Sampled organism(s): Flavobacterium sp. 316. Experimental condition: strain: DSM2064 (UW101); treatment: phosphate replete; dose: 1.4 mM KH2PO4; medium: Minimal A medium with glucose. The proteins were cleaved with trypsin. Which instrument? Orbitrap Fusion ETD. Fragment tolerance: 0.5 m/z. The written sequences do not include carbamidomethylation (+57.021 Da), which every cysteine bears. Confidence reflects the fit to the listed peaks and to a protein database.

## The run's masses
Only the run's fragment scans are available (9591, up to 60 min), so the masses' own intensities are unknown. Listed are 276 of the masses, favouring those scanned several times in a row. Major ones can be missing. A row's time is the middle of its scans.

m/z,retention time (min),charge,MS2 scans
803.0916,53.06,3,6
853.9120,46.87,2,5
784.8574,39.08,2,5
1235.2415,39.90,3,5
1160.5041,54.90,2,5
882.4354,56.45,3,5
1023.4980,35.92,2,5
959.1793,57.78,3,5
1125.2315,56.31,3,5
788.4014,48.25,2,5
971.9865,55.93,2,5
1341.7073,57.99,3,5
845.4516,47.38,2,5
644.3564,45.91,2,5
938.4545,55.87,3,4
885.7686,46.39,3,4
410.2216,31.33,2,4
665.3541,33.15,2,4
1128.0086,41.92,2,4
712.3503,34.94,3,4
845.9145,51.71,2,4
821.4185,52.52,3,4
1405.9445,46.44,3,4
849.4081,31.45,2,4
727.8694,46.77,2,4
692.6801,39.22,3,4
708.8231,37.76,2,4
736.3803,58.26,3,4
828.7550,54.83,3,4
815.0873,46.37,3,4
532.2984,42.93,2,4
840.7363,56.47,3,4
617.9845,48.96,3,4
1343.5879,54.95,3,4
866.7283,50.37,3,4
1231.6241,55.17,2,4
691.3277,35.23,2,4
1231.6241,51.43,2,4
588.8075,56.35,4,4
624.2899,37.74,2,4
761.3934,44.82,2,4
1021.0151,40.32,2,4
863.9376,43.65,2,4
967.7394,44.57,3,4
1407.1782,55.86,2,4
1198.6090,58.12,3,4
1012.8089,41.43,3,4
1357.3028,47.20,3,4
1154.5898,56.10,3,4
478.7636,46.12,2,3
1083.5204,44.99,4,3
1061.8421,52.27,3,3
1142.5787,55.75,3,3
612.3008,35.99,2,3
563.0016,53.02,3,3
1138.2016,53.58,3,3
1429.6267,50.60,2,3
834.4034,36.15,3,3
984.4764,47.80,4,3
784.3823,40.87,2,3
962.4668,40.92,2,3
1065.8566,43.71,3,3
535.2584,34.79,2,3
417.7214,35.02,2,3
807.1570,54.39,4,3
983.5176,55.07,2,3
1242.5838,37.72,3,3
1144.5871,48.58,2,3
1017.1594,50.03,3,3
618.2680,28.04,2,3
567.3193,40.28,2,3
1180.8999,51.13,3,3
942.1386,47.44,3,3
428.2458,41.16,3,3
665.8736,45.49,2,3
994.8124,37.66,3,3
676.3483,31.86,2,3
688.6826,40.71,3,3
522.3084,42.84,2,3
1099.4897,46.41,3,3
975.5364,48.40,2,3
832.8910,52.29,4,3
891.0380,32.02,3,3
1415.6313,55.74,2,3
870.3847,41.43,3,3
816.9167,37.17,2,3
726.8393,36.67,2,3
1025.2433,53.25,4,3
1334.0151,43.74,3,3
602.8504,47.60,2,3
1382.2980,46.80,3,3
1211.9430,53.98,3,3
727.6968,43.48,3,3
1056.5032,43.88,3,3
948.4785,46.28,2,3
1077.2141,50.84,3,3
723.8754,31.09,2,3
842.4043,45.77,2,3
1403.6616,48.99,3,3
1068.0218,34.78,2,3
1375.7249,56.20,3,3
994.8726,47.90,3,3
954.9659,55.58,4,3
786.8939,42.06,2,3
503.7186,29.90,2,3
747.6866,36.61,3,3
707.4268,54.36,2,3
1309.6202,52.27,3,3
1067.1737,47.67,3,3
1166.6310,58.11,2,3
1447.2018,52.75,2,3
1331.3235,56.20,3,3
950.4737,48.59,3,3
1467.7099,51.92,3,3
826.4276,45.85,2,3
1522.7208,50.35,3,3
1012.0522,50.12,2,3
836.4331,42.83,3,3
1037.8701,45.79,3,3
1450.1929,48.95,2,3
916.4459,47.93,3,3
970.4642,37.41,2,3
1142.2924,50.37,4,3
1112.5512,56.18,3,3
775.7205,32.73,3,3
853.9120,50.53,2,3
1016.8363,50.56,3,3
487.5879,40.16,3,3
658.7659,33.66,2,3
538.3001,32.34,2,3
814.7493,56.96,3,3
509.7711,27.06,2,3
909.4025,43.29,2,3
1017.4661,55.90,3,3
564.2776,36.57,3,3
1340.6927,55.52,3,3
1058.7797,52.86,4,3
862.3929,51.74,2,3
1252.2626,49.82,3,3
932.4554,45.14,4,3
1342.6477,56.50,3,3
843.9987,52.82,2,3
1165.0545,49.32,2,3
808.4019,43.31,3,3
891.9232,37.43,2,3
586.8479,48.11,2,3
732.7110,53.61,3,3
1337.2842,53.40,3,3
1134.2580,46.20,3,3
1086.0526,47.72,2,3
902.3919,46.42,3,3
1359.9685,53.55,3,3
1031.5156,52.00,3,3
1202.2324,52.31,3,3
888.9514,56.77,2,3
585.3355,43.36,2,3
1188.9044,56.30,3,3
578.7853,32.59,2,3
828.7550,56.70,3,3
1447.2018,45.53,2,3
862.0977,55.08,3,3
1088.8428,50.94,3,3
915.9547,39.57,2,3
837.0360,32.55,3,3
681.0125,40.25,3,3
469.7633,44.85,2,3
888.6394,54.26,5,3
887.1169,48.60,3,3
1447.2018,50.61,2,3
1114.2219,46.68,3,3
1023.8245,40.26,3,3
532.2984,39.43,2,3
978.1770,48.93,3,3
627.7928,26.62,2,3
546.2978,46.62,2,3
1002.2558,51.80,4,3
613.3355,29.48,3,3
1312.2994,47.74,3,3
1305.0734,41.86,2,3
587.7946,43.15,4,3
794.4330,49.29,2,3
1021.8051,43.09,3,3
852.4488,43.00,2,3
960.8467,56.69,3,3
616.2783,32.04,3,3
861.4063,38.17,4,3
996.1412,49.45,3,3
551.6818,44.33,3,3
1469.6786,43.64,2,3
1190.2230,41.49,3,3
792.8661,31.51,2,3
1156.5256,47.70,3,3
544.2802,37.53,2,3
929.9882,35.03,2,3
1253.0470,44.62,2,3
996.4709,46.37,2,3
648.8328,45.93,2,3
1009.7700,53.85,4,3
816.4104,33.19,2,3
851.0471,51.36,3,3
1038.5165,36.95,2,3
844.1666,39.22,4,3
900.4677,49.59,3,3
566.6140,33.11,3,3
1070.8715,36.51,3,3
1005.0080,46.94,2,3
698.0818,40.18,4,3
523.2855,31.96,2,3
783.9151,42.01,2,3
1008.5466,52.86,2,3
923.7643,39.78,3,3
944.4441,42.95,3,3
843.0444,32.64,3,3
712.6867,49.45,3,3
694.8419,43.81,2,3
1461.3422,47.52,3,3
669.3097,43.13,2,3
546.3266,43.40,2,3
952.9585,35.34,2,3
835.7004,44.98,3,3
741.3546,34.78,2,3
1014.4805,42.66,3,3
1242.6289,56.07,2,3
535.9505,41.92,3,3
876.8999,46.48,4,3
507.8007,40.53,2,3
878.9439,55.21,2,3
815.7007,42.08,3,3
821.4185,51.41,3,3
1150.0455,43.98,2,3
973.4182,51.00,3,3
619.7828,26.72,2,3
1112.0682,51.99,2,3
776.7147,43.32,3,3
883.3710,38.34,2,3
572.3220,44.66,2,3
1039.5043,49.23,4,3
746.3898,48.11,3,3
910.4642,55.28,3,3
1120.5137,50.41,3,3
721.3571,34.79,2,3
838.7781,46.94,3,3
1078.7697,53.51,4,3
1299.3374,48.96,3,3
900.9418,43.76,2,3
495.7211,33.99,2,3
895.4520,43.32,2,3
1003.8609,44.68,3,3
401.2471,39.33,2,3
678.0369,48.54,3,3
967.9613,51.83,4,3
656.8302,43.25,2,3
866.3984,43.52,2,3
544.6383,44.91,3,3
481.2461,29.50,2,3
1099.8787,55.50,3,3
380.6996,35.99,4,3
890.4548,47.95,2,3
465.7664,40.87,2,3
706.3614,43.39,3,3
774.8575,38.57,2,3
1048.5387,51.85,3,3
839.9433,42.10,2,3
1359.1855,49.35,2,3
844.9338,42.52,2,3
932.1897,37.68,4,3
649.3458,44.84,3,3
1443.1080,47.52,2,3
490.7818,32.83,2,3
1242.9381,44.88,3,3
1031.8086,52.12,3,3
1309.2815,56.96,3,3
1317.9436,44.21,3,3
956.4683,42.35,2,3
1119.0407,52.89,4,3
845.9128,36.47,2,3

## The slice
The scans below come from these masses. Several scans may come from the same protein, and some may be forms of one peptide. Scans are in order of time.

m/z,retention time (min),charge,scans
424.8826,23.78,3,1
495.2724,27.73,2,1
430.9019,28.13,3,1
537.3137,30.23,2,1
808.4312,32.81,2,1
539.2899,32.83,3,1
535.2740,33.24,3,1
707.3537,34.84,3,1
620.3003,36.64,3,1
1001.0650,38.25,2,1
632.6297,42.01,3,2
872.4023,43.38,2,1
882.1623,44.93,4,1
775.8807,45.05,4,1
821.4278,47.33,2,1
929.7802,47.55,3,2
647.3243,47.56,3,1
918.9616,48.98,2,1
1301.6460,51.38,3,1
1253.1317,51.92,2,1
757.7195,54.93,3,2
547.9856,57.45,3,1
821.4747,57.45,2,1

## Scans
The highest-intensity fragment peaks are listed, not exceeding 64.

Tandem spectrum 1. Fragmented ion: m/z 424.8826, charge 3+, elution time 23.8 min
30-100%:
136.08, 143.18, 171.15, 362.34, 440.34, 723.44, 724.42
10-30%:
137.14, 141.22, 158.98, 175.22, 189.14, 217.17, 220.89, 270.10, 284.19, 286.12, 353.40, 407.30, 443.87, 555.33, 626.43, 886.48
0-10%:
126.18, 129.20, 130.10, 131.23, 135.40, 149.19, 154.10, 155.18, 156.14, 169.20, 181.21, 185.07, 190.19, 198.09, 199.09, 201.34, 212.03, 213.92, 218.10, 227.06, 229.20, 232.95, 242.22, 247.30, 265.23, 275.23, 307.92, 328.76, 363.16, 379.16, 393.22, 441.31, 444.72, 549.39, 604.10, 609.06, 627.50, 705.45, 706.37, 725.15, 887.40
Peak labels: 175.22 = y1+ +R, 440.34 = y3+ +HK, 220.89 = y3++, 555.33 = y4+ +D, 626.43 = y5+ +A, 723.44 = y6+ +P, 362.34 = y6++, 886.48 = y7+ +Y, 443.87 = y7++, 171.15 = b2+ +VA, 705.45 = y6-H2O+, 706.37 = y6-NH3+, 353.40 = y6-H2O++, 143.18 = a2+, 136.08 = imm(Y), 441.31 = y3+ M+1, 627.50 = y5+ M+1, 724.42 = y6+ M+1, 887.40 = y7+ M+1
Candidate sequences:
1. VASEYPADHKR (99%)
From: Maltose phosphorylase (malP, A0AAC9GHD1, Flavobacterium anhuiense)

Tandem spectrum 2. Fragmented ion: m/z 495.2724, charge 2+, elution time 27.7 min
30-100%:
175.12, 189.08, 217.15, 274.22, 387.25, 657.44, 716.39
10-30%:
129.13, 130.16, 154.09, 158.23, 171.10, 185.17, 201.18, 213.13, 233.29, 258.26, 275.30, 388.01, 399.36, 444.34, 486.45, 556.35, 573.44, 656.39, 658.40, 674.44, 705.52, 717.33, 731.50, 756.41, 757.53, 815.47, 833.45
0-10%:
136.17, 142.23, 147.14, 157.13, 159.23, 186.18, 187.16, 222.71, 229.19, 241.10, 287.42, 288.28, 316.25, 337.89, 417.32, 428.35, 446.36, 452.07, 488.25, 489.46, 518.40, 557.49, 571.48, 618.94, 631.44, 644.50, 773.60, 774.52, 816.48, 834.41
Peak labels: 175.12 = y1+ +R, 444.34 = y3+ +LR, 573.44 = y4+ +E, 287.42 = y4++, 674.44 = y5+ +T, 337.89 = y5++, 773.60 = y6+ +V, 387.25 = y6++, 452.07 = y7++ +E, 217.15 = b2+ +SE, 316.25 = b3+ +V, 417.32 = b4+ +T, 815.47 = b7+ +ELR, 157.13 = y1-H2O+, 556.35 = y4-NH3+, 656.39 = y5-H2O+, 657.44 = y5-NH3+, 189.08 = a2+, 288.28 = a3+, 486.45 = prec-H2O++, 557.49 = y4-NH3+ M+1, 658.40 = y5-NH3+ M+1
Candidate sequences:
1. SEVTELRR (85%)
From: Keratin, type I cytoskeletal 16 (KRT16, P08779, Homo sapiens) (or a close relative), a common contaminant

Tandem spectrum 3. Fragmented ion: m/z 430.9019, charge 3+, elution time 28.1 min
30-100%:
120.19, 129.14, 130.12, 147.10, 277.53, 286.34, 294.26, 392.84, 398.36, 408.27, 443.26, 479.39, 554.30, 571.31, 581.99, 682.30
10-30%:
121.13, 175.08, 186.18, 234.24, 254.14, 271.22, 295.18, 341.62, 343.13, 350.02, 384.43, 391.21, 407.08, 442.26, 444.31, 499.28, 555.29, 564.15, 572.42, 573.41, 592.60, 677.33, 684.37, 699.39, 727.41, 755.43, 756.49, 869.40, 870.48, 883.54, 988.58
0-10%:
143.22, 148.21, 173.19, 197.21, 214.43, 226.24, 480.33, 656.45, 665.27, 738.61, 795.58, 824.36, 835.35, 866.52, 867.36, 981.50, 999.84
Peak labels: 147.10 = y1+ +K, 294.26 = y2+ +F, 408.27 = y3+ +N, 479.39 = y4+ +A, 835.35 = y7+ +DQL, 581.99 = y10++ +NRG, 571.31 = b5+, 286.34 = b5++, 699.39 = b6+ +Q, 407.08 = b7++ +L, 883.54 = b8+ +A, 442.26 = b8++, 499.28 = b9++ +N, 129.14 = y1-H2O+, 391.21 = y3-NH3+, 226.24 = b2-NH3+, 120.19 = imm(F), 480.33 = y4+ M+1, 572.42 = b5+ M+1
Candidate sequences:
1. KNRGDQLANFK (99%)
From: Formylglycine-generating sulfatase enzyme (BB050_01059, A0AAC9D035, Flavobacterium anhuiense)

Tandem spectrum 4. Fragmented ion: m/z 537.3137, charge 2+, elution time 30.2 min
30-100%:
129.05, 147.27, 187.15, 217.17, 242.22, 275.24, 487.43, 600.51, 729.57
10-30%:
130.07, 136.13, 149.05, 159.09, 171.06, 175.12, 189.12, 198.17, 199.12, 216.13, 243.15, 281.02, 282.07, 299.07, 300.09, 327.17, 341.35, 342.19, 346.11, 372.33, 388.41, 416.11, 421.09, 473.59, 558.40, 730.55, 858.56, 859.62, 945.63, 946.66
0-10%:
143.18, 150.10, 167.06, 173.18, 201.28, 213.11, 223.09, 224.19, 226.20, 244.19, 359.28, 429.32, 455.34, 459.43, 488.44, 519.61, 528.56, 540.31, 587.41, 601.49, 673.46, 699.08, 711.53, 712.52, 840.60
Peak labels: 147.27 = y1+ +K, 275.24 = y2+ +K, 388.41 = y3+ +L, 487.43 = y4+ +V, 600.51 = y5+ +I, 729.57 = y6+ +E, 858.56 = y7+ +E, 945.63 = y8+ +S, 473.59 = y8++, 129.05 = b2+ +GA, 216.13 = b3+ +S, 587.41 = b6+ +EEI, 711.53 = y6-H2O+, 840.60 = y7-H2O+, 198.17 = b3-H2O+, 327.17 = b4-H2O+, 528.56 = prec-H2O++, 488.44 = y4+ M+1, 601.49 = y5+ M+1, 730.55 = y6+ M+1, 859.62 = y7+ M+1, 946.66 = y8+ M+1
Candidate sequences:
1. GASEEIVLKK (99%)
From: Formylglycine-generating sulfatase enzyme (BB050_01059, A0AAC9D035, Flavobacterium anhuiense)

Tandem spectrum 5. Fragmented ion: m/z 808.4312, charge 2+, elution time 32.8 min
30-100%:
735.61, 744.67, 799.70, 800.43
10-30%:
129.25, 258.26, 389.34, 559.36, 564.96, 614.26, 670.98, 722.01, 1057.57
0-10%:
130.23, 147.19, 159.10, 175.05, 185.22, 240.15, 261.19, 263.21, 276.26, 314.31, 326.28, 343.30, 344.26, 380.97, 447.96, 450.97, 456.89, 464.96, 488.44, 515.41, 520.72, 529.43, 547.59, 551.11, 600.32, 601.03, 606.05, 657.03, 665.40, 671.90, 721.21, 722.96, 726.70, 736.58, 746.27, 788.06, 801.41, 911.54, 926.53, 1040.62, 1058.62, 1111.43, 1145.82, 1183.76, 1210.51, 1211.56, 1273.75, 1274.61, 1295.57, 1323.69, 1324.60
Peak labels: 147.19 = y1+ +K, 276.26 = y2+ +E, 389.34 = y3+ +L, 488.44 = y4+ +V, 1273.75 = y11+, 343.30 = b2+ +WR, 564.96 = b9++, 670.98 = b11++ +VL, 735.61 = b12++ +E, 129.25 = y1-H2O+, 258.26 = y2-H2O+, 326.28 = b2-NH3+, 911.54 = b7-NH3+, 1323.69 = b11-NH3+, 529.43 = y9++ or b8++, 559.36 = b4+ or y5+, 1057.57 = b8+ or y9+, 799.70 = prec-H2O++, 1324.60 = b11-NH3+ M+1
Candidate sequences:
1. WRTDRVNEAVLEK (99%)
From: Formylglycine-generating sulfatase enzyme (BB050_01059, A0AAC9D035, Flavobacterium anhuiense)

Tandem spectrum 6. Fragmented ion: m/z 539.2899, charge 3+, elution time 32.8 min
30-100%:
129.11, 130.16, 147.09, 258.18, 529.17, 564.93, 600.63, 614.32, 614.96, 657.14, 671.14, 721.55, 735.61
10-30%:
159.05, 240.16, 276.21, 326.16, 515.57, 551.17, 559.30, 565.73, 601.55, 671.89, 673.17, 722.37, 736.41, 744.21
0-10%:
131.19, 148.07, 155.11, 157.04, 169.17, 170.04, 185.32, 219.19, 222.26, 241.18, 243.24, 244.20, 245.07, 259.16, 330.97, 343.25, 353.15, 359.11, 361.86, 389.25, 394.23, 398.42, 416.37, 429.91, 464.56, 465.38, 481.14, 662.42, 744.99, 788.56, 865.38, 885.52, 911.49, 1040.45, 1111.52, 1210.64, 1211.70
Same neutral mass as scan 5, in a different charge state and at about the same time. The peaks in common include scan 5's b2+, b9++, b11++, b12++, y1+, y2+ and y3+.
Peak labels: 147.09 = y1+ +K, 276.21 = y2+ +E, 389.25 = y3+ +L, 343.25 = b2+ +WR, 564.93 = b9++, 614.32 = b10++ +V, 671.14 = b11++ +L, 735.61 = b12++ +E, 129.11 = y1-H2O+, 258.18 = y2-H2O+, 326.16 = b2-NH3+, 911.49 = b7-NH3+, 1111.52 = b9-NH3+, 1210.64 = b10-NH3+, 416.37 = a3+, 529.17 = b8++ or y9++, 559.30 = y5+ or b4+, 159.05 = imm(W), 1211.70 = b10-NH3+ M+1
Candidate sequences:
1. WRTDRVNEAVLEK (99%)
From: Formylglycine-generating sulfatase enzyme (BB050_01059, A0AAC9D035, Flavobacterium anhuiense)

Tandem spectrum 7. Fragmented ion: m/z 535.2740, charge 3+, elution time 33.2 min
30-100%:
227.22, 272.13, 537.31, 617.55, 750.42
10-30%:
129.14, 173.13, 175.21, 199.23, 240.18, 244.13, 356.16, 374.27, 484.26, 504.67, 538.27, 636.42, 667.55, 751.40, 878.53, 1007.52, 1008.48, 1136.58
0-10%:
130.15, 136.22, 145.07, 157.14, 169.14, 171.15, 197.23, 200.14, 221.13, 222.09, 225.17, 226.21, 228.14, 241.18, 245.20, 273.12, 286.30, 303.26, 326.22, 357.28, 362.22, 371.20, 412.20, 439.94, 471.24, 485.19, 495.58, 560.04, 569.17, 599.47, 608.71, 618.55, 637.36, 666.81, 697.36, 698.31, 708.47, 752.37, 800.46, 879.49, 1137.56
Peak labels: 175.21 = y1+ +R, 303.26 = y2+ +Q, 374.27 = y3+ +A, 537.31 = y4+ +Y, 636.42 = y5+ +V, 750.42 = y6+ +N, 878.53 = y7+ +K, 439.94 = y7++, 1007.52 = y8+ +E, 504.67 = y8++, 1136.58 = y9+ +E, 569.17 = y9++, 617.55 = y10++ +P, 666.81 = y11++ +V, 173.13 = b2+ +DG, 272.13 = b3+ +V, 371.20 = b4+ +V, 157.14 = y1-H2O+, 356.16 = y3-H2O+, 145.07 = a2+, 244.13 = a3+, 136.22 = imm(Y), 538.27 = y4+ M+1, 637.36 = y5+ M+1, 751.40 = y6+ M+1, 879.49 = y7+ M+1, 1008.48 = y8+ M+1, 1137.56 = y9+ M+1
Candidate sequences:
1. DGVVPEEKNVYAQR (99%)
From: Formylglycine-generating sulfatase enzyme (BB050_01059, A0AAC9D035, Flavobacterium anhuiense)

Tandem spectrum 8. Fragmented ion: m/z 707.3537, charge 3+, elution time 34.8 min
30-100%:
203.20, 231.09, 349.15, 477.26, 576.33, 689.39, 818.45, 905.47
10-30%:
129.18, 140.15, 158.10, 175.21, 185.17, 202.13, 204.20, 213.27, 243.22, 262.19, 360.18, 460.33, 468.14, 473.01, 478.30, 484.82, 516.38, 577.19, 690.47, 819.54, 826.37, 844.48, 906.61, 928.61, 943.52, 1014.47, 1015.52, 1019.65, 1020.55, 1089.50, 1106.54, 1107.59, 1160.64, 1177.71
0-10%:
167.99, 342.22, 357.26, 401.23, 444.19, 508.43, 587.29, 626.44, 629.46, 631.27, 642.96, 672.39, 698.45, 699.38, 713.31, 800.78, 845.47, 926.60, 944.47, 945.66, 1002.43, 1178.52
Peak labels: 175.21 = y1+ +R, 262.19 = y2+ +S, 349.15 = y3+ +S, 477.26 = y4+ +Q, 576.33 = y5+ +V, 689.39 = y6+ +L, 818.45 = y7+ +E, 905.47 = y8+ +S, 1019.65 = y9+ +N, 1106.54 = y10+ +S, 1177.71 = y11+ +A, 945.66 = y17++, 231.09 = b2+ +TE, 360.18 = b3+ +E, 587.29 = b5+ +LN, 844.48 = b7+ +KE, 943.52 = b8+ +V, 1014.47 = b9+ +A, 158.10 = y1-NH3+, 672.39 = y6-NH3+, 1089.50 = y10-NH3+, 342.22 = b3-H2O+, 826.37 = b7-H2O+, 642.96 = b12-H2O++, 203.20 = a2+, 478.30 = y4+ M+1, 577.19 = y5+ M+1, 690.47 = y6+ M+1, 819.54 = y7+ M+1, 845.47 = b7+ M+1, 906.61 = y8+ M+1, 944.47 = b8+ M+1, 1020.55 = y9+ M+1, 1107.59 = y10+ M+1, 1178.52 = y11+ M+1
Candidate sequences:
1. TEELNKEVASNSELVQSSR (99%)
From: Keratin, type I cytoskeletal 16 (KRT16, P08779, Homo sapiens) (or a close relative), a common contaminant

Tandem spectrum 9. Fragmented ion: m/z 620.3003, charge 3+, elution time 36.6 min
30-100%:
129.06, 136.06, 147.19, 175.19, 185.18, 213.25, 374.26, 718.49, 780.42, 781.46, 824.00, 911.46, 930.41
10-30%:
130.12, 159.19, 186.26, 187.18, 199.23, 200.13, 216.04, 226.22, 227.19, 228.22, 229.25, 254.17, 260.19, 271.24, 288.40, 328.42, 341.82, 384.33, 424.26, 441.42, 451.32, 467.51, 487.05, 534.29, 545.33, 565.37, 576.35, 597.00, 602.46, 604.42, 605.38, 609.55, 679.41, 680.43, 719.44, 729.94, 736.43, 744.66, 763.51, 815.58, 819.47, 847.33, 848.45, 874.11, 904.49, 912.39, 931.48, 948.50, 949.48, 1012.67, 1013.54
Peak labels: 175.19 = y1+ +R, 288.40 = y2+ +L, 451.32 = y3+ +Y, 226.22 = y3++, 565.37 = y4+ +N, 679.41 = y5+ +N, 780.42 = y6+ +T, 911.46 = y7+ +M, 1012.67 = y8+ +T, 271.24 = b2+ +NR, 384.33 = b3+ +L, 441.42 = b4+ +G, 604.42 = b5+ +Y, 718.49 = b6+ +N, 948.50 = b8+ +ET, 254.17 = b2-NH3+, 424.26 = b7++ or b4-NH3+, 576.35 = a5+ or y14-H2O+++, 136.06 = imm(Y), 605.38 = b5+ M+1, 719.44 = b6+ M+1, 781.46 = y6+ M+1, 912.39 = y7+ M+1
Candidate sequences:
1. NRLGYNETMTNNYLR (99%)
From: Formylglycine-generating sulfatase enzyme (BB050_01059, A0AAC9D035, Flavobacterium anhuiense)

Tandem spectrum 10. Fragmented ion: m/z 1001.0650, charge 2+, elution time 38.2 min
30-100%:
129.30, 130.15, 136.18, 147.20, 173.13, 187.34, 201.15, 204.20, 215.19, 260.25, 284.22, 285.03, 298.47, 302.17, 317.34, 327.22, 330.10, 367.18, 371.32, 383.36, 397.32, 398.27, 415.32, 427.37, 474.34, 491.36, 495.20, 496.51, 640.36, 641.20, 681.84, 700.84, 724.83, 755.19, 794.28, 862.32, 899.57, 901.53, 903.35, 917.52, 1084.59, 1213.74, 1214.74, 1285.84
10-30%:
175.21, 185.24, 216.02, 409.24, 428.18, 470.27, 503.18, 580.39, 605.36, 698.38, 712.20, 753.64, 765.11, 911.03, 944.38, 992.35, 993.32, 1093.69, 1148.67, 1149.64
Peak labels: no assignments
Candidate sequences: none found

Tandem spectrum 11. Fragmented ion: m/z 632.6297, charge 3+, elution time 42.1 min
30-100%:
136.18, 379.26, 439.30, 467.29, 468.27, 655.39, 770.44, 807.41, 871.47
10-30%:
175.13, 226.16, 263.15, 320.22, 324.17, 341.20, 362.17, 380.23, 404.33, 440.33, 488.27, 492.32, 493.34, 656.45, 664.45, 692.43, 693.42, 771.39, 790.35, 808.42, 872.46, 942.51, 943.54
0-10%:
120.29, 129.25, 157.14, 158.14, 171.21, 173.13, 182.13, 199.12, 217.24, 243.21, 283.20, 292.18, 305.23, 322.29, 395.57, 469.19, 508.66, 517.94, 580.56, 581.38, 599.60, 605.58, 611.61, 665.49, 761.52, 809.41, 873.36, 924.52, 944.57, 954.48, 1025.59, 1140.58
Peak labels: 175.13 = y1+ +R, 322.29 = y2+ +F, 379.26 = y3+ +G, 492.32 = y4+ +I, 655.39 = y5+ +Y, 770.44 = y6+ +D, 871.47 = y7+ +T, 942.51 = y8+ +A, 320.22 = b2+ +RY, 467.29 = b3+ +F, 692.43 = b5+ +PQ, 807.41 = b6+ +D, 404.33 = b6++, 954.48 = b7+ +M(ox), 1025.59 = b8+ +A, 157.14 = y1-H2O+, 158.14 = y1-NH3+, 305.23 = y2-NH3+, 362.17 = y3-NH3+, 924.52 = y8-H2O+, 790.35 = b6-NH3+, 129.25 = a1+, 292.18 = a2+, 439.30 = a3+, 136.18 = imm(Y), 380.23 = y3+ M+1, 468.27 = b3+ M+1, 493.34 = y4+ M+1, 656.45 = y5+ M+1, 693.42 = b5+ M+1, 771.39 = y6+ M+1, 808.42 = b6+ M+1, 872.46 = y7+ M+1, 943.54 = y8+ M+1
Candidate sequences:
1. RYFPQDM(ox)ATDYIGFR (99%)
From: Formylglycine-generating sulfatase enzyme (BB050_01059, A0AAC9D035, Flavobacterium anhuiense)

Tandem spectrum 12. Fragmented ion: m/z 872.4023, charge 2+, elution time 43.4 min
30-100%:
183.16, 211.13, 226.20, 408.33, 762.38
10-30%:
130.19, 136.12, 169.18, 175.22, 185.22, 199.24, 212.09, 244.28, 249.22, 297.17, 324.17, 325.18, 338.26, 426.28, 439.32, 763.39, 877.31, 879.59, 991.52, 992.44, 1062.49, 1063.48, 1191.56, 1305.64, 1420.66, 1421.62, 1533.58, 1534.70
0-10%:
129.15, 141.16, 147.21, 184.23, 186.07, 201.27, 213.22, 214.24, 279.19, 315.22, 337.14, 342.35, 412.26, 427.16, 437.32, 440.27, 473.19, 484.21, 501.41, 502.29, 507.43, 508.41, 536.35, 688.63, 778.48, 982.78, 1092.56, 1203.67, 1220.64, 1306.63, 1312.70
Peak labels: 175.22 = y1+ +R, 338.26 = y2+ +Y, 501.41 = y3+ +Y, 762.38 = y5+ +FN, 877.31 = y6+ +D, 991.52 = y7+ +N, 1062.49 = y8+ +A, 1191.56 = y9+ +E, 1305.64 = y10+ +N, 1420.66 = y11+ +D, 1533.58 = y12+ +I, 211.13 = b2+ +PI, 324.17 = b3+ +I, 439.32 = b4+ +D, 484.21 = y3-NH3+, 536.35 = b5-NH3+, 183.16 = a2+, 136.12 = imm(Y), 763.39 = y5+ M+1, 1063.48 = y8+ M+1, 1306.63 = y10+ M+1, 1421.62 = y11+ M+1
Candidate sequences:
1. PIIDNEANDFNYYR (99%)
From: Formylglycine-generating sulfatase enzyme (BB050_01059, A0AAC9D035, Flavobacterium anhuiense)

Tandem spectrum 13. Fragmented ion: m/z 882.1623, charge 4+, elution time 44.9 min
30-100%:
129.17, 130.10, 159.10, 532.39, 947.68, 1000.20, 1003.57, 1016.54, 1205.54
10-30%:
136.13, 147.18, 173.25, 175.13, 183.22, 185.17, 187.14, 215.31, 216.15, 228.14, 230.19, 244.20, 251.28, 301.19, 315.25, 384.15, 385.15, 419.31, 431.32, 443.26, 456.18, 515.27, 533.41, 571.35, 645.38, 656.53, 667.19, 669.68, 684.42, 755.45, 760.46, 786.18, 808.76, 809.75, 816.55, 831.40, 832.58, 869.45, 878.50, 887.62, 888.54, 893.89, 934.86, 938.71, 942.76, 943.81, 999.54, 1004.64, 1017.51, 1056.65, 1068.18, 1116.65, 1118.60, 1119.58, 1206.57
Peak labels: 147.18 = y1+ +K, 431.32 = y4+ +NAV, 216.15 = y4++, 532.39 = y5+ +T, 645.38 = y6+ +I, 760.46 = y7+ +D, 888.54 = y9+ +GA, 1003.57 = y10+ +D, 1118.60 = y11+ +D, 1205.54 = y12+ +S, 443.26 = b4+, 571.35 = b5+ +Q, 684.42 = b6+ +L, 755.45 = b7+ +A, 869.45 = b8+ +N, 1016.54 = b9+ +F, 947.68 = b18++, 1068.18 = b21++ +IAG, 129.17 = y1-H2O+, 130.10 = y1-NH3+, 999.54 = b9-NH3+, 938.71 = b18-H2O++, 1116.65 = a10+, 136.13 = imm(Y), 159.10 = imm(W), 1004.64 = y10+ M+1, 1017.51 = b9+ M+1, 1119.58 = y11+ M+1, 1206.57 = y12+ M+1
Candidate sequences:
1. NRGDQLANFKQGN(deam)GDYGGIAGWSDDGADITNAVK (85%)
2. NRGDQLANFKQ(deam)GNGDYGGIAGWSDDGADITNAVK (15%)
The peaks do not settle the modification site.
From: Formylglycine-generating sulfatase enzyme (BB050_01059, A0AAC9D035, Flavobacterium anhuiense)

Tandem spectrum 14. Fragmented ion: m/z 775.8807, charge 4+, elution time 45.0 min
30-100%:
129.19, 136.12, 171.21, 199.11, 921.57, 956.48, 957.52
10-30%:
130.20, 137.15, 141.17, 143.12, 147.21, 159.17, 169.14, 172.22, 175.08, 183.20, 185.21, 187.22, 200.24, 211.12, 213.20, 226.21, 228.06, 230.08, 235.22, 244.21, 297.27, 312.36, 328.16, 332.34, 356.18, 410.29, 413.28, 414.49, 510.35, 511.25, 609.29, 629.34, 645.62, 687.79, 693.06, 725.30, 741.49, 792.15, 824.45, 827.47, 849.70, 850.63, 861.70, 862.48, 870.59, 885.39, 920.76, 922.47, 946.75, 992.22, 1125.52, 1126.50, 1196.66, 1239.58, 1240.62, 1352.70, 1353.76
Peak labels: 147.21 = y1+ +K, 332.34 = y3+ +GQ, 792.15 = y13++, 849.70 = y14++ +D, 885.39 = y15++ +A, 920.76 = y16++ +A, 211.12 = b2+ +LP, 827.47 = b7+, 956.48 = b8+ +E, 1239.58 = b22++, 129.19 = y1-H2O+, 183.20 = a2+, 413.28 = a4+, 312.36 = b3+ or y5++, 136.12 = imm(Y), 159.17 = imm(W), 957.52 = b8+ M+1
Candidate sequences:
1. LPTEAEWEYAAAADVGQREYNIYKGQK (90%)
From: Formylglycine-generating sulfatase enzyme (BB050_01059, A0AAC9D035, Flavobacterium anhuiense)

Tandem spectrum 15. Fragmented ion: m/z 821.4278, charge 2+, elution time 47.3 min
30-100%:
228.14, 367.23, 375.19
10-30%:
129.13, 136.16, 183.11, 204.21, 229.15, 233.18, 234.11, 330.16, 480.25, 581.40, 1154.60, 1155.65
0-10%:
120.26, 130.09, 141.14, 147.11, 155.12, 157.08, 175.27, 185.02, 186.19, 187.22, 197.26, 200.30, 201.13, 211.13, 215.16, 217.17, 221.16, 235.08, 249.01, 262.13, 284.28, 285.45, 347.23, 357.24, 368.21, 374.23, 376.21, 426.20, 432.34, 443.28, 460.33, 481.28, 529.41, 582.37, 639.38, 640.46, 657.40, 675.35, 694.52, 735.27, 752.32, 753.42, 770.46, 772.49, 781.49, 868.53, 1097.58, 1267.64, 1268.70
Peak labels: 147.11 = y1+ +K, 204.21 = y2+ +G, 367.23 = y3+ +Y, 480.25 = y4+ +I, 581.40 = y5+ +T, 694.52 = y6+ +I, 781.49 = y7+ +S, 868.53 = y8+ +S, 1097.58 = y10+ +NN(deam), 1154.60 = y11+ +G, 1267.64 = y12+ +I, 228.14 = b2+ +IN, 375.19 = b3+ +F, 129.13 = y1-H2O+, 186.19 = y2-H2O+, 211.13 = b2-NH3+, 357.24 = b3-H2O+, 200.30 = a2+, 347.23 = a3+, 460.33 = a4+, 120.26 = imm(F), 136.16 = imm(Y), 368.21 = y3+ M+1, 376.21 = b3+ M+1, 582.37 = y5+ M+1, 1155.65 = y11+ M+1, 1268.70 = y12+ M+1
Candidate sequences:
1. INFIGNN(deam)SSITIYGK (60%)
2. INFIGN(deam)NSSITIYGK (40%)
The peaks do not settle the modification site.
From: LVIVD repeat protein (NU08_2333, A0A444VYU0, Flavobacterium anhuiense)

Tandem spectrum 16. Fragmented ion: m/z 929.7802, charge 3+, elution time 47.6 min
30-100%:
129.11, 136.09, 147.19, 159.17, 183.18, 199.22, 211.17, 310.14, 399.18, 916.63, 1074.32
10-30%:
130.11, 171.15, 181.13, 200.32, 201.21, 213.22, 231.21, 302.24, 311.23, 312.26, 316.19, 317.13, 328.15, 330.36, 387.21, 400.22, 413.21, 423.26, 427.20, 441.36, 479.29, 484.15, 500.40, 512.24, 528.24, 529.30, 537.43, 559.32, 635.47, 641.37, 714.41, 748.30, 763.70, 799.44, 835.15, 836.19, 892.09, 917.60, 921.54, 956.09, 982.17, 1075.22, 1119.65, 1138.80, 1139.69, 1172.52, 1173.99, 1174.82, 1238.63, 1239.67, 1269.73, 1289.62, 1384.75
Compared with scan 14, this peptide measures about 313.17 Da lighter. The peaks in common include scan 14's b2+, b22++ and y1+. Shifted by that mass, divided by the ion's charge: scan 14's y13++ to 635.47 (y10++ here).
Peak labels: 147.19 = y1+ +K, 310.14 = y2+ +Y, 537.43 = y4+ +NI, 1269.73 = y10+, 635.47 = y10++, 1384.75 = y11+ +D, 835.15 = y15++, 916.63 = y16++ +Y, 1074.32 = y18++ +WE, 1138.80 = y19++ +E, 1238.63 = y21++ +EA, 211.17 = b2+ +LP, 441.36 = b4+ +TE, 512.24 = b5+ +A, 641.37 = b6+ +E, 1119.65 = b9+ +WEY, 1239.67 = b22++, 129.11 = y1-H2O+, 1172.52 = b10-H2O+, 183.18 = a2+, 423.26 = y3+ or b4-H2O+, 799.44 = y14++ or a7+, 1173.99 = y20++ or b21-H2O++, 136.09 = imm(Y), 159.17 = imm(W)
Candidate sequences:
1. LPTEAEWEYAAAADVGQREYNIYK (99%)
From: Formylglycine-generating sulfatase enzyme (BB050_01059, A0AAC9D035, Flavobacterium anhuiense)

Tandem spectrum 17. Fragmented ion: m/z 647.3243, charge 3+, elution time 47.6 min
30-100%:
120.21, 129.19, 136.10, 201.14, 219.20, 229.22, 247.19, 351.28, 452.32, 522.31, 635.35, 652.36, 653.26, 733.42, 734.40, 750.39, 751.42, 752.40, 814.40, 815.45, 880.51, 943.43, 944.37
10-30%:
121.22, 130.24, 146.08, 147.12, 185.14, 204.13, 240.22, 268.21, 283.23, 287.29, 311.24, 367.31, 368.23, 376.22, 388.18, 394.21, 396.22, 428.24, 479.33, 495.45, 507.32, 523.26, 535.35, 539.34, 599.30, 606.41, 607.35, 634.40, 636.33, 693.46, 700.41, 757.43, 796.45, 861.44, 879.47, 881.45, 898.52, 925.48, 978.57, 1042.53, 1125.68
Peak labels: 147.12 = y1+ +K, 204.13 = y2+ +G, 351.28 = y3+ +M(ox), 452.32 = y4+ +T, 599.30 = y5+ +F, 700.41 = y6+ +T, 757.43 = y7+ +G, 814.40 = y8+ +G, 943.43 = y9+ +E, 1042.53 = y10+ +V, 539.34 = b6+, 652.36 = b7+ +L, 751.42 = b8+ +V, 898.52 = b9+ +F, 796.45 = y8-H2O+, 925.48 = y9-H2O+, 311.24 = b3-NH3+, 368.23 = b4-NH3+, 634.40 = b7-H2O+, 635.35 = b7-NH3+, 733.42 = b8-H2O+, 229.22 = a2+, 129.19 = y1-H2O+ or b2++, 120.21 = imm(F), 636.33 = b7-NH3+ M+1, 653.26 = b7+ M+1, 752.40 = b8+ M+1, 815.45 = y8+ M+1, 944.37 = y9+ M+1
Candidate sequences:
1. QQAGPGLVFVEGGTFTM(ox)GK (99%)
From: Formylglycine-generating sulfatase enzyme (BB050_01059, A0AAC9D035, Flavobacterium anhuiense)

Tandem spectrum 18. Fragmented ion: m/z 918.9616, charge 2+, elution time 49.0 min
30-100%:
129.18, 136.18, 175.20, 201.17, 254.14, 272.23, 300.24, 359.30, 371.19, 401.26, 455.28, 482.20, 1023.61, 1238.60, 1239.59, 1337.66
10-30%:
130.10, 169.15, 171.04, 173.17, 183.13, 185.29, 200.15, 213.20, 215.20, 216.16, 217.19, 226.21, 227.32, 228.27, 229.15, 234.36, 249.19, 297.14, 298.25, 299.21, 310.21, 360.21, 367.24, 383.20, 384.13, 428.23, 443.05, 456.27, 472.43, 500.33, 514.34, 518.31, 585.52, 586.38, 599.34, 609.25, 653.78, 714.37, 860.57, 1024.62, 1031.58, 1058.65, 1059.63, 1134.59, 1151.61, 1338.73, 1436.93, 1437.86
Peak labels: 175.20 = y1+ +R, 359.30 = y3+ +AI, 472.43 = y4+ +I, 585.52 = y5+ +I, 860.57 = y7+ +CD, 1023.61 = y8+ +Y, 1151.61 = y9+ +Q, 1238.60 = y10+ +S, 1337.66 = y11+ +V, 1436.93 = y12+ +V, 201.17 = b2+ +EA, 272.23 = b3+ +A, 401.26 = b4+ +E, 500.33 = b5+ +V, 599.34 = b6+ +V, 1134.59 = y9-NH3+, 183.13 = b2-H2O+, 254.14 = b3-H2O+, 383.20 = b4-H2O+, 173.17 = a2+, 136.18 = imm(Y), 1024.62 = y8+ M+1, 1239.59 = y10+ M+1, 1338.73 = y11+ M+1, 1437.86 = y12+ M+1
Candidate sequences:
1. EAAEVVSQYCDIIAIR (99%)
From: N-succinylornithine carbamoyltransferase (argF', A0ABY0LRH9, Flavobacterium anhuiense)

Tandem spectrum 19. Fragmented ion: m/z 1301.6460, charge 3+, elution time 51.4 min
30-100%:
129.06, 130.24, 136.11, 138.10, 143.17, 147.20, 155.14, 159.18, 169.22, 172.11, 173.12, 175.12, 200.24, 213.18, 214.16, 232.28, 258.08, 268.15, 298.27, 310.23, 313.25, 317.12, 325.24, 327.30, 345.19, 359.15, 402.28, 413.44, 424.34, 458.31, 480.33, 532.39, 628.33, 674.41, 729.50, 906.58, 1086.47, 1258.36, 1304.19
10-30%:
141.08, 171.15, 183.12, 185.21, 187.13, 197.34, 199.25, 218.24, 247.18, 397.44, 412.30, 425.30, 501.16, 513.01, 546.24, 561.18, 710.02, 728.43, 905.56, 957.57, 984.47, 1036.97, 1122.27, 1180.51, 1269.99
Peak labels: 147.20 = y1+ +K, 310.23 = y2+ +Y, 728.43 = y12++, 175.12 = b2+ +SS, 232.28 = b3+ +G, 345.19 = b4+ +I, 458.31 = b5+ +I, 1036.97 = b18++, 214.16 = b3-H2O+, 136.11 = imm(Y), 159.18 = imm(W)
Candidate sequences:
1. SSGIILPEYRLPTEAEWEYAAAADVGQREYNIYK (90%)
From: Formylglycine-generating sulfatase enzyme (BB050_01059, A0AAC9D035, Flavobacterium anhuiense)

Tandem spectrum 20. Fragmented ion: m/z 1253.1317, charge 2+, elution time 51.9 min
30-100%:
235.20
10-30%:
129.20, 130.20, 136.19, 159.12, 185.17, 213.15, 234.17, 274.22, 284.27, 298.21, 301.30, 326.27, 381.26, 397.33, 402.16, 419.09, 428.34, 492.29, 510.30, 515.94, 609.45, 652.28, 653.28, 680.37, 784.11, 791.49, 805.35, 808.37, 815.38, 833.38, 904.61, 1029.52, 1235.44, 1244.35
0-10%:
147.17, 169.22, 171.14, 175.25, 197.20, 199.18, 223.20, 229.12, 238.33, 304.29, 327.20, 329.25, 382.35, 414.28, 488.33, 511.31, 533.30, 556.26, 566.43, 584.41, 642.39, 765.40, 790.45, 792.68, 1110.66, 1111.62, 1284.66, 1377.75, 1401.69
Peak labels: 147.17 = y1+ +K, 234.17 = y2+ +S, 381.26 = y3+ +F, 510.30 = y4+ +E, 609.45 = y5+ +V, 680.37 = y6+ +A, 808.37 = y7+ +Q, 1377.75 = y12+, 235.20 = b2+ +HP, 556.26 = b5+ +SYA, 833.38 = b7+ +NY, 1029.52 = b9+ +PV, 1284.66 = b12+ +VGV, 129.20 = y1-H2O+, 492.29 = y4-H2O+, 790.45 = y7-H2O+, 652.28 = b6-H2O+, 815.38 = b7-H2O+, 1110.66 = b10-H2O+, 642.39 = a6+, 805.35 = a7+, 904.61 = y8-NH3+ or b16-H2O++, 1244.35 = prec-H2O++, 136.19 = imm(Y), 159.12 = imm(W), 382.35 = y3+ M+1, 511.31 = y4+ M+1
Candidate sequences:
1. HPSYANYPVVGVNWIQAVEFSK (99%)
From: Formylglycine-generating sulfatase enzyme (BB050_01059, A0AAC9D035, Flavobacterium anhuiense)

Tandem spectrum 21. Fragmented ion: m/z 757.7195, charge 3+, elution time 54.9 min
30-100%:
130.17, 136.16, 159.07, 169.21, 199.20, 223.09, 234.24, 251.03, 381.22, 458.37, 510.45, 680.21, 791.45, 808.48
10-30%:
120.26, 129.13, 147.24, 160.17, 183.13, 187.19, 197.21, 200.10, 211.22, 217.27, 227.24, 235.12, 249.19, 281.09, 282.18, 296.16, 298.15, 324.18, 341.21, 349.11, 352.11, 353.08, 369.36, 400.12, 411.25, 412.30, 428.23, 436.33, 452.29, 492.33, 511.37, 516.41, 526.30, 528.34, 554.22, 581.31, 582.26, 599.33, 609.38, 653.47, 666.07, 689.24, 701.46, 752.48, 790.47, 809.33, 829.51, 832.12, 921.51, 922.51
Compared with scan 20, the neutral mass is about 234.11 Da lighter. Recurring here: scan 20's y1+, y2+, y3+, y4+, y5+, y6+ and y7+. Shifted by that mass: that scan's b7+ to 599.33 (b5+ here).
Peak labels: 147.24 = y1+ +K, 234.24 = y2+ +S, 381.22 = y3+ +F, 510.45 = y4+ +E, 609.38 = y5+ +V, 680.21 = y6+ +A, 808.48 = y7+ +Q, 921.51 = y8+ +I, 251.03 = b2+ +SY, 436.33 = b4+ +AN, 599.33 = b5+ +Y, 832.12 = b15++, 129.13 = y1-H2O+, 492.33 = y4-H2O+, 790.47 = y7-H2O+, 581.31 = b5-H2O+, 582.26 = b5-NH3+, 223.09 = a2+, 120.26 = imm(F), 136.16 = imm(Y), 159.07 = imm(W), 809.33 = y7+ M+1
Candidate sequences:
1. SYANYPVVGVNWIQAVEFSK (99%)
From: Formylglycine-generating sulfatase enzyme (BB050_01059, A0AAC9D035, Flavobacterium anhuiense)

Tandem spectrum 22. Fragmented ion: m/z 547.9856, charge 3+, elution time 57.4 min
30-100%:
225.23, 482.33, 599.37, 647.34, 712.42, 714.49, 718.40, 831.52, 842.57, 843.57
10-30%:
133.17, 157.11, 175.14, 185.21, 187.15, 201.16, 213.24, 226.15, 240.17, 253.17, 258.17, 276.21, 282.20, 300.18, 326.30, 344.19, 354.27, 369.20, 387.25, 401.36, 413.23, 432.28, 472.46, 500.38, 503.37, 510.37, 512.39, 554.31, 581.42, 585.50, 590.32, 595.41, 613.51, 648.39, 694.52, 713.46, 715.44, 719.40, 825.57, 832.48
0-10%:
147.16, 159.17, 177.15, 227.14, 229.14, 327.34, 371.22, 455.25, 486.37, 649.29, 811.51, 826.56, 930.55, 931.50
Peak labels: 147.16 = y1+ +K, 276.21 = y2+ +E, 718.40 = y8+, 831.52 = y9+ +L, 930.55 = y10+ +V, 187.15 = b2+ +VS, 300.18 = b3+ +L, 371.22 = b4+ +A, 486.37 = b5+ +D, 599.37 = b6+ +L, 712.42 = b7+ +I, 811.51 = b8+ +V, 258.17 = y2-H2O+, 282.20 = b3-H2O+, 482.33 = b10-H2O++, 554.31 = b12-H2O++, 159.17 = a2+, 713.46 = b7+ M+1, 719.40 = y8+ M+1, 832.48 = y9+ M+1
Candidate sequences:
1. VSLADLIVLGGSAAVEK (99%)
From: Catalase-peroxidase (katG, A0AAC9D5R6, Flavobacterium anhuiense)

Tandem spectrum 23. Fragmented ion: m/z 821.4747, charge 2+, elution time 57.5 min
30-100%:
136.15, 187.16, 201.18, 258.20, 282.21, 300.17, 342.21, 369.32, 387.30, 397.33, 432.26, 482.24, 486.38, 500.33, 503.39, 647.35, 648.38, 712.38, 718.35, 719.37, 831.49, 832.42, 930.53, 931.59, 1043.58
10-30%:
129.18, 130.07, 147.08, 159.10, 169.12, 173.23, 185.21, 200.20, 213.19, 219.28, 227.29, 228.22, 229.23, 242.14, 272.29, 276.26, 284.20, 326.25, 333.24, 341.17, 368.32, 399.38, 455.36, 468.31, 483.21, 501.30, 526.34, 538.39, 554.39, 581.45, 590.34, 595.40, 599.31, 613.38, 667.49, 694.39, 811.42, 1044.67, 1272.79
Same neutral mass as scan 22, at another charge and at about the same time. Shared peaks include that scan's b6+, b7+, b8+, y1+, y2+, y8+, y9+ and y10+.
Peak labels: 147.08 = y1+ +K, 276.26 = y2+ +E, 718.35 = y8+, 831.49 = y9+ +L, 930.53 = y10+ +V, 1043.58 = y11+ +I, 187.16 = b2+ +VS, 300.17 = b3+ +L, 486.38 = b5+ +AD, 599.31 = b6+ +L, 712.38 = b7+ +I, 811.42 = b8+ +V, 129.18 = y1-H2O+, 169.12 = b2-H2O+, 282.21 = b3-H2O+, 468.31 = b5-H2O+, 581.45 = b6-H2O+, 694.39 = b7-H2O+, 159.10 = a2+, 272.29 = a3+, 719.37 = y8+ M+1, 931.59 = y10+ M+1, 1044.67 = y11+ M+1
Candidate sequences:
1. VSLADLIVLGGSAAVEK (99%)
From: Catalase-peroxidase (katG, A0AAC9D5R6, Flavobacterium anhuiense)

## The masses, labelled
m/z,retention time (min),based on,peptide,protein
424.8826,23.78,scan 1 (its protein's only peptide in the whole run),VASEYPADHKR,malP (rests on one peptide)
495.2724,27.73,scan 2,SEVTELRR,"KRT16 of Homo sapiens (or a close relative), a contaminant"
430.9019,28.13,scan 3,KNRGDQLANFK,Formylglycine-generating sulfatase enzyme (A0AAC9D035)
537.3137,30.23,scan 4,GASEEIVLKK,Formylglycine-generating sulfatase enzyme (A0AAC9D035)
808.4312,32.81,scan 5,WRTDRVNEAVLEK,Formylglycine-generating sulfatase enzyme (A0AAC9D035)
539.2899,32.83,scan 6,WRTDRVNEAVLEK,Formylglycine-generating sulfatase enzyme (A0AAC9D035)
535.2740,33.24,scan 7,DGVVPEEKNVYAQR,Formylglycine-generating sulfatase enzyme (A0AAC9D035)
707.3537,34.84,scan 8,TEELNKEVASNSELVQSSR,"KRT16 of Homo sapiens (or a close relative), a contaminant"
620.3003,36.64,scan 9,NRLGYNETMTNNYLR,Formylglycine-generating sulfatase enzyme (A0AAC9D035)
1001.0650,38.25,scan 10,unknown,-
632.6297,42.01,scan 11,RYFPQDM(ox)ATDYIGFR,Formylglycine-generating sulfatase enzyme (A0AAC9D035)
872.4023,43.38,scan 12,PIIDNEANDFNYYR,Formylglycine-generating sulfatase enzyme (A0AAC9D035)
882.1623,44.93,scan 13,NRGDQLANFKQGN(deam)GDYGGIAGWSDDGADITNAVK (site uncertain),Formylglycine-generating sulfatase enzyme (A0AAC9D035)
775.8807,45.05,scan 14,LPTEAEWEYAAAADVGQREYNIYKGQK,Formylglycine-generating sulfatase enzyme (A0AAC9D035)
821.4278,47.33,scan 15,INFIGNN(deam)SSITIYGK (site uncertain),LVIVD repeat protein (A0A444VYU0)
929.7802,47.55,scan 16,LPTEAEWEYAAAADVGQREYNIYK,Formylglycine-generating sulfatase enzyme (A0AAC9D035)
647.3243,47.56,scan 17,QQAGPGLVFVEGGTFTM(ox)GK,Formylglycine-generating sulfatase enzyme (A0AAC9D035)
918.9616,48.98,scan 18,EAAEVVSQYCDIIAIR,argF'
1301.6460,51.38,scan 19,SSGIILPEYRLPTEAEWEYAAAADVGQREYNIYK,Formylglycine-generating sulfatase enzyme (A0AAC9D035)
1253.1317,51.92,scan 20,HPSYANYPVVGVNWIQAVEFSK,Formylglycine-generating sulfatase enzyme (A0AAC9D035)
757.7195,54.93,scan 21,SYANYPVVGVNWIQAVEFSK,Formylglycine-generating sulfatase enzyme (A0AAC9D035)
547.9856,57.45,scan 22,VSLADLIVLGGSAAVEK,katG
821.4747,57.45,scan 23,VSLADLIVLGGSAAVEK,katG

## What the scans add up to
- Scans 2 and 8: 2 peptides of Keratin, type I cytoskeletal 16 (KRT16, P08779, Homo sapiens), a common contaminant. These scans cover residues 312-338 of its 473 residues.
- Scans 3, 4, 5, 6, 7, 9, 11, 12, 13, 14, 16, 17, 19, 20 and 21: 14 peptides of Formylglycine-generating sulfatase enzyme (BB050_01059, A0AAC9D035, Flavobacterium anhuiense). These scans cover residues 56-74, 141-190, 223-232, 244-294, 309-343, 369-382 and 529-543 of its 561 residues.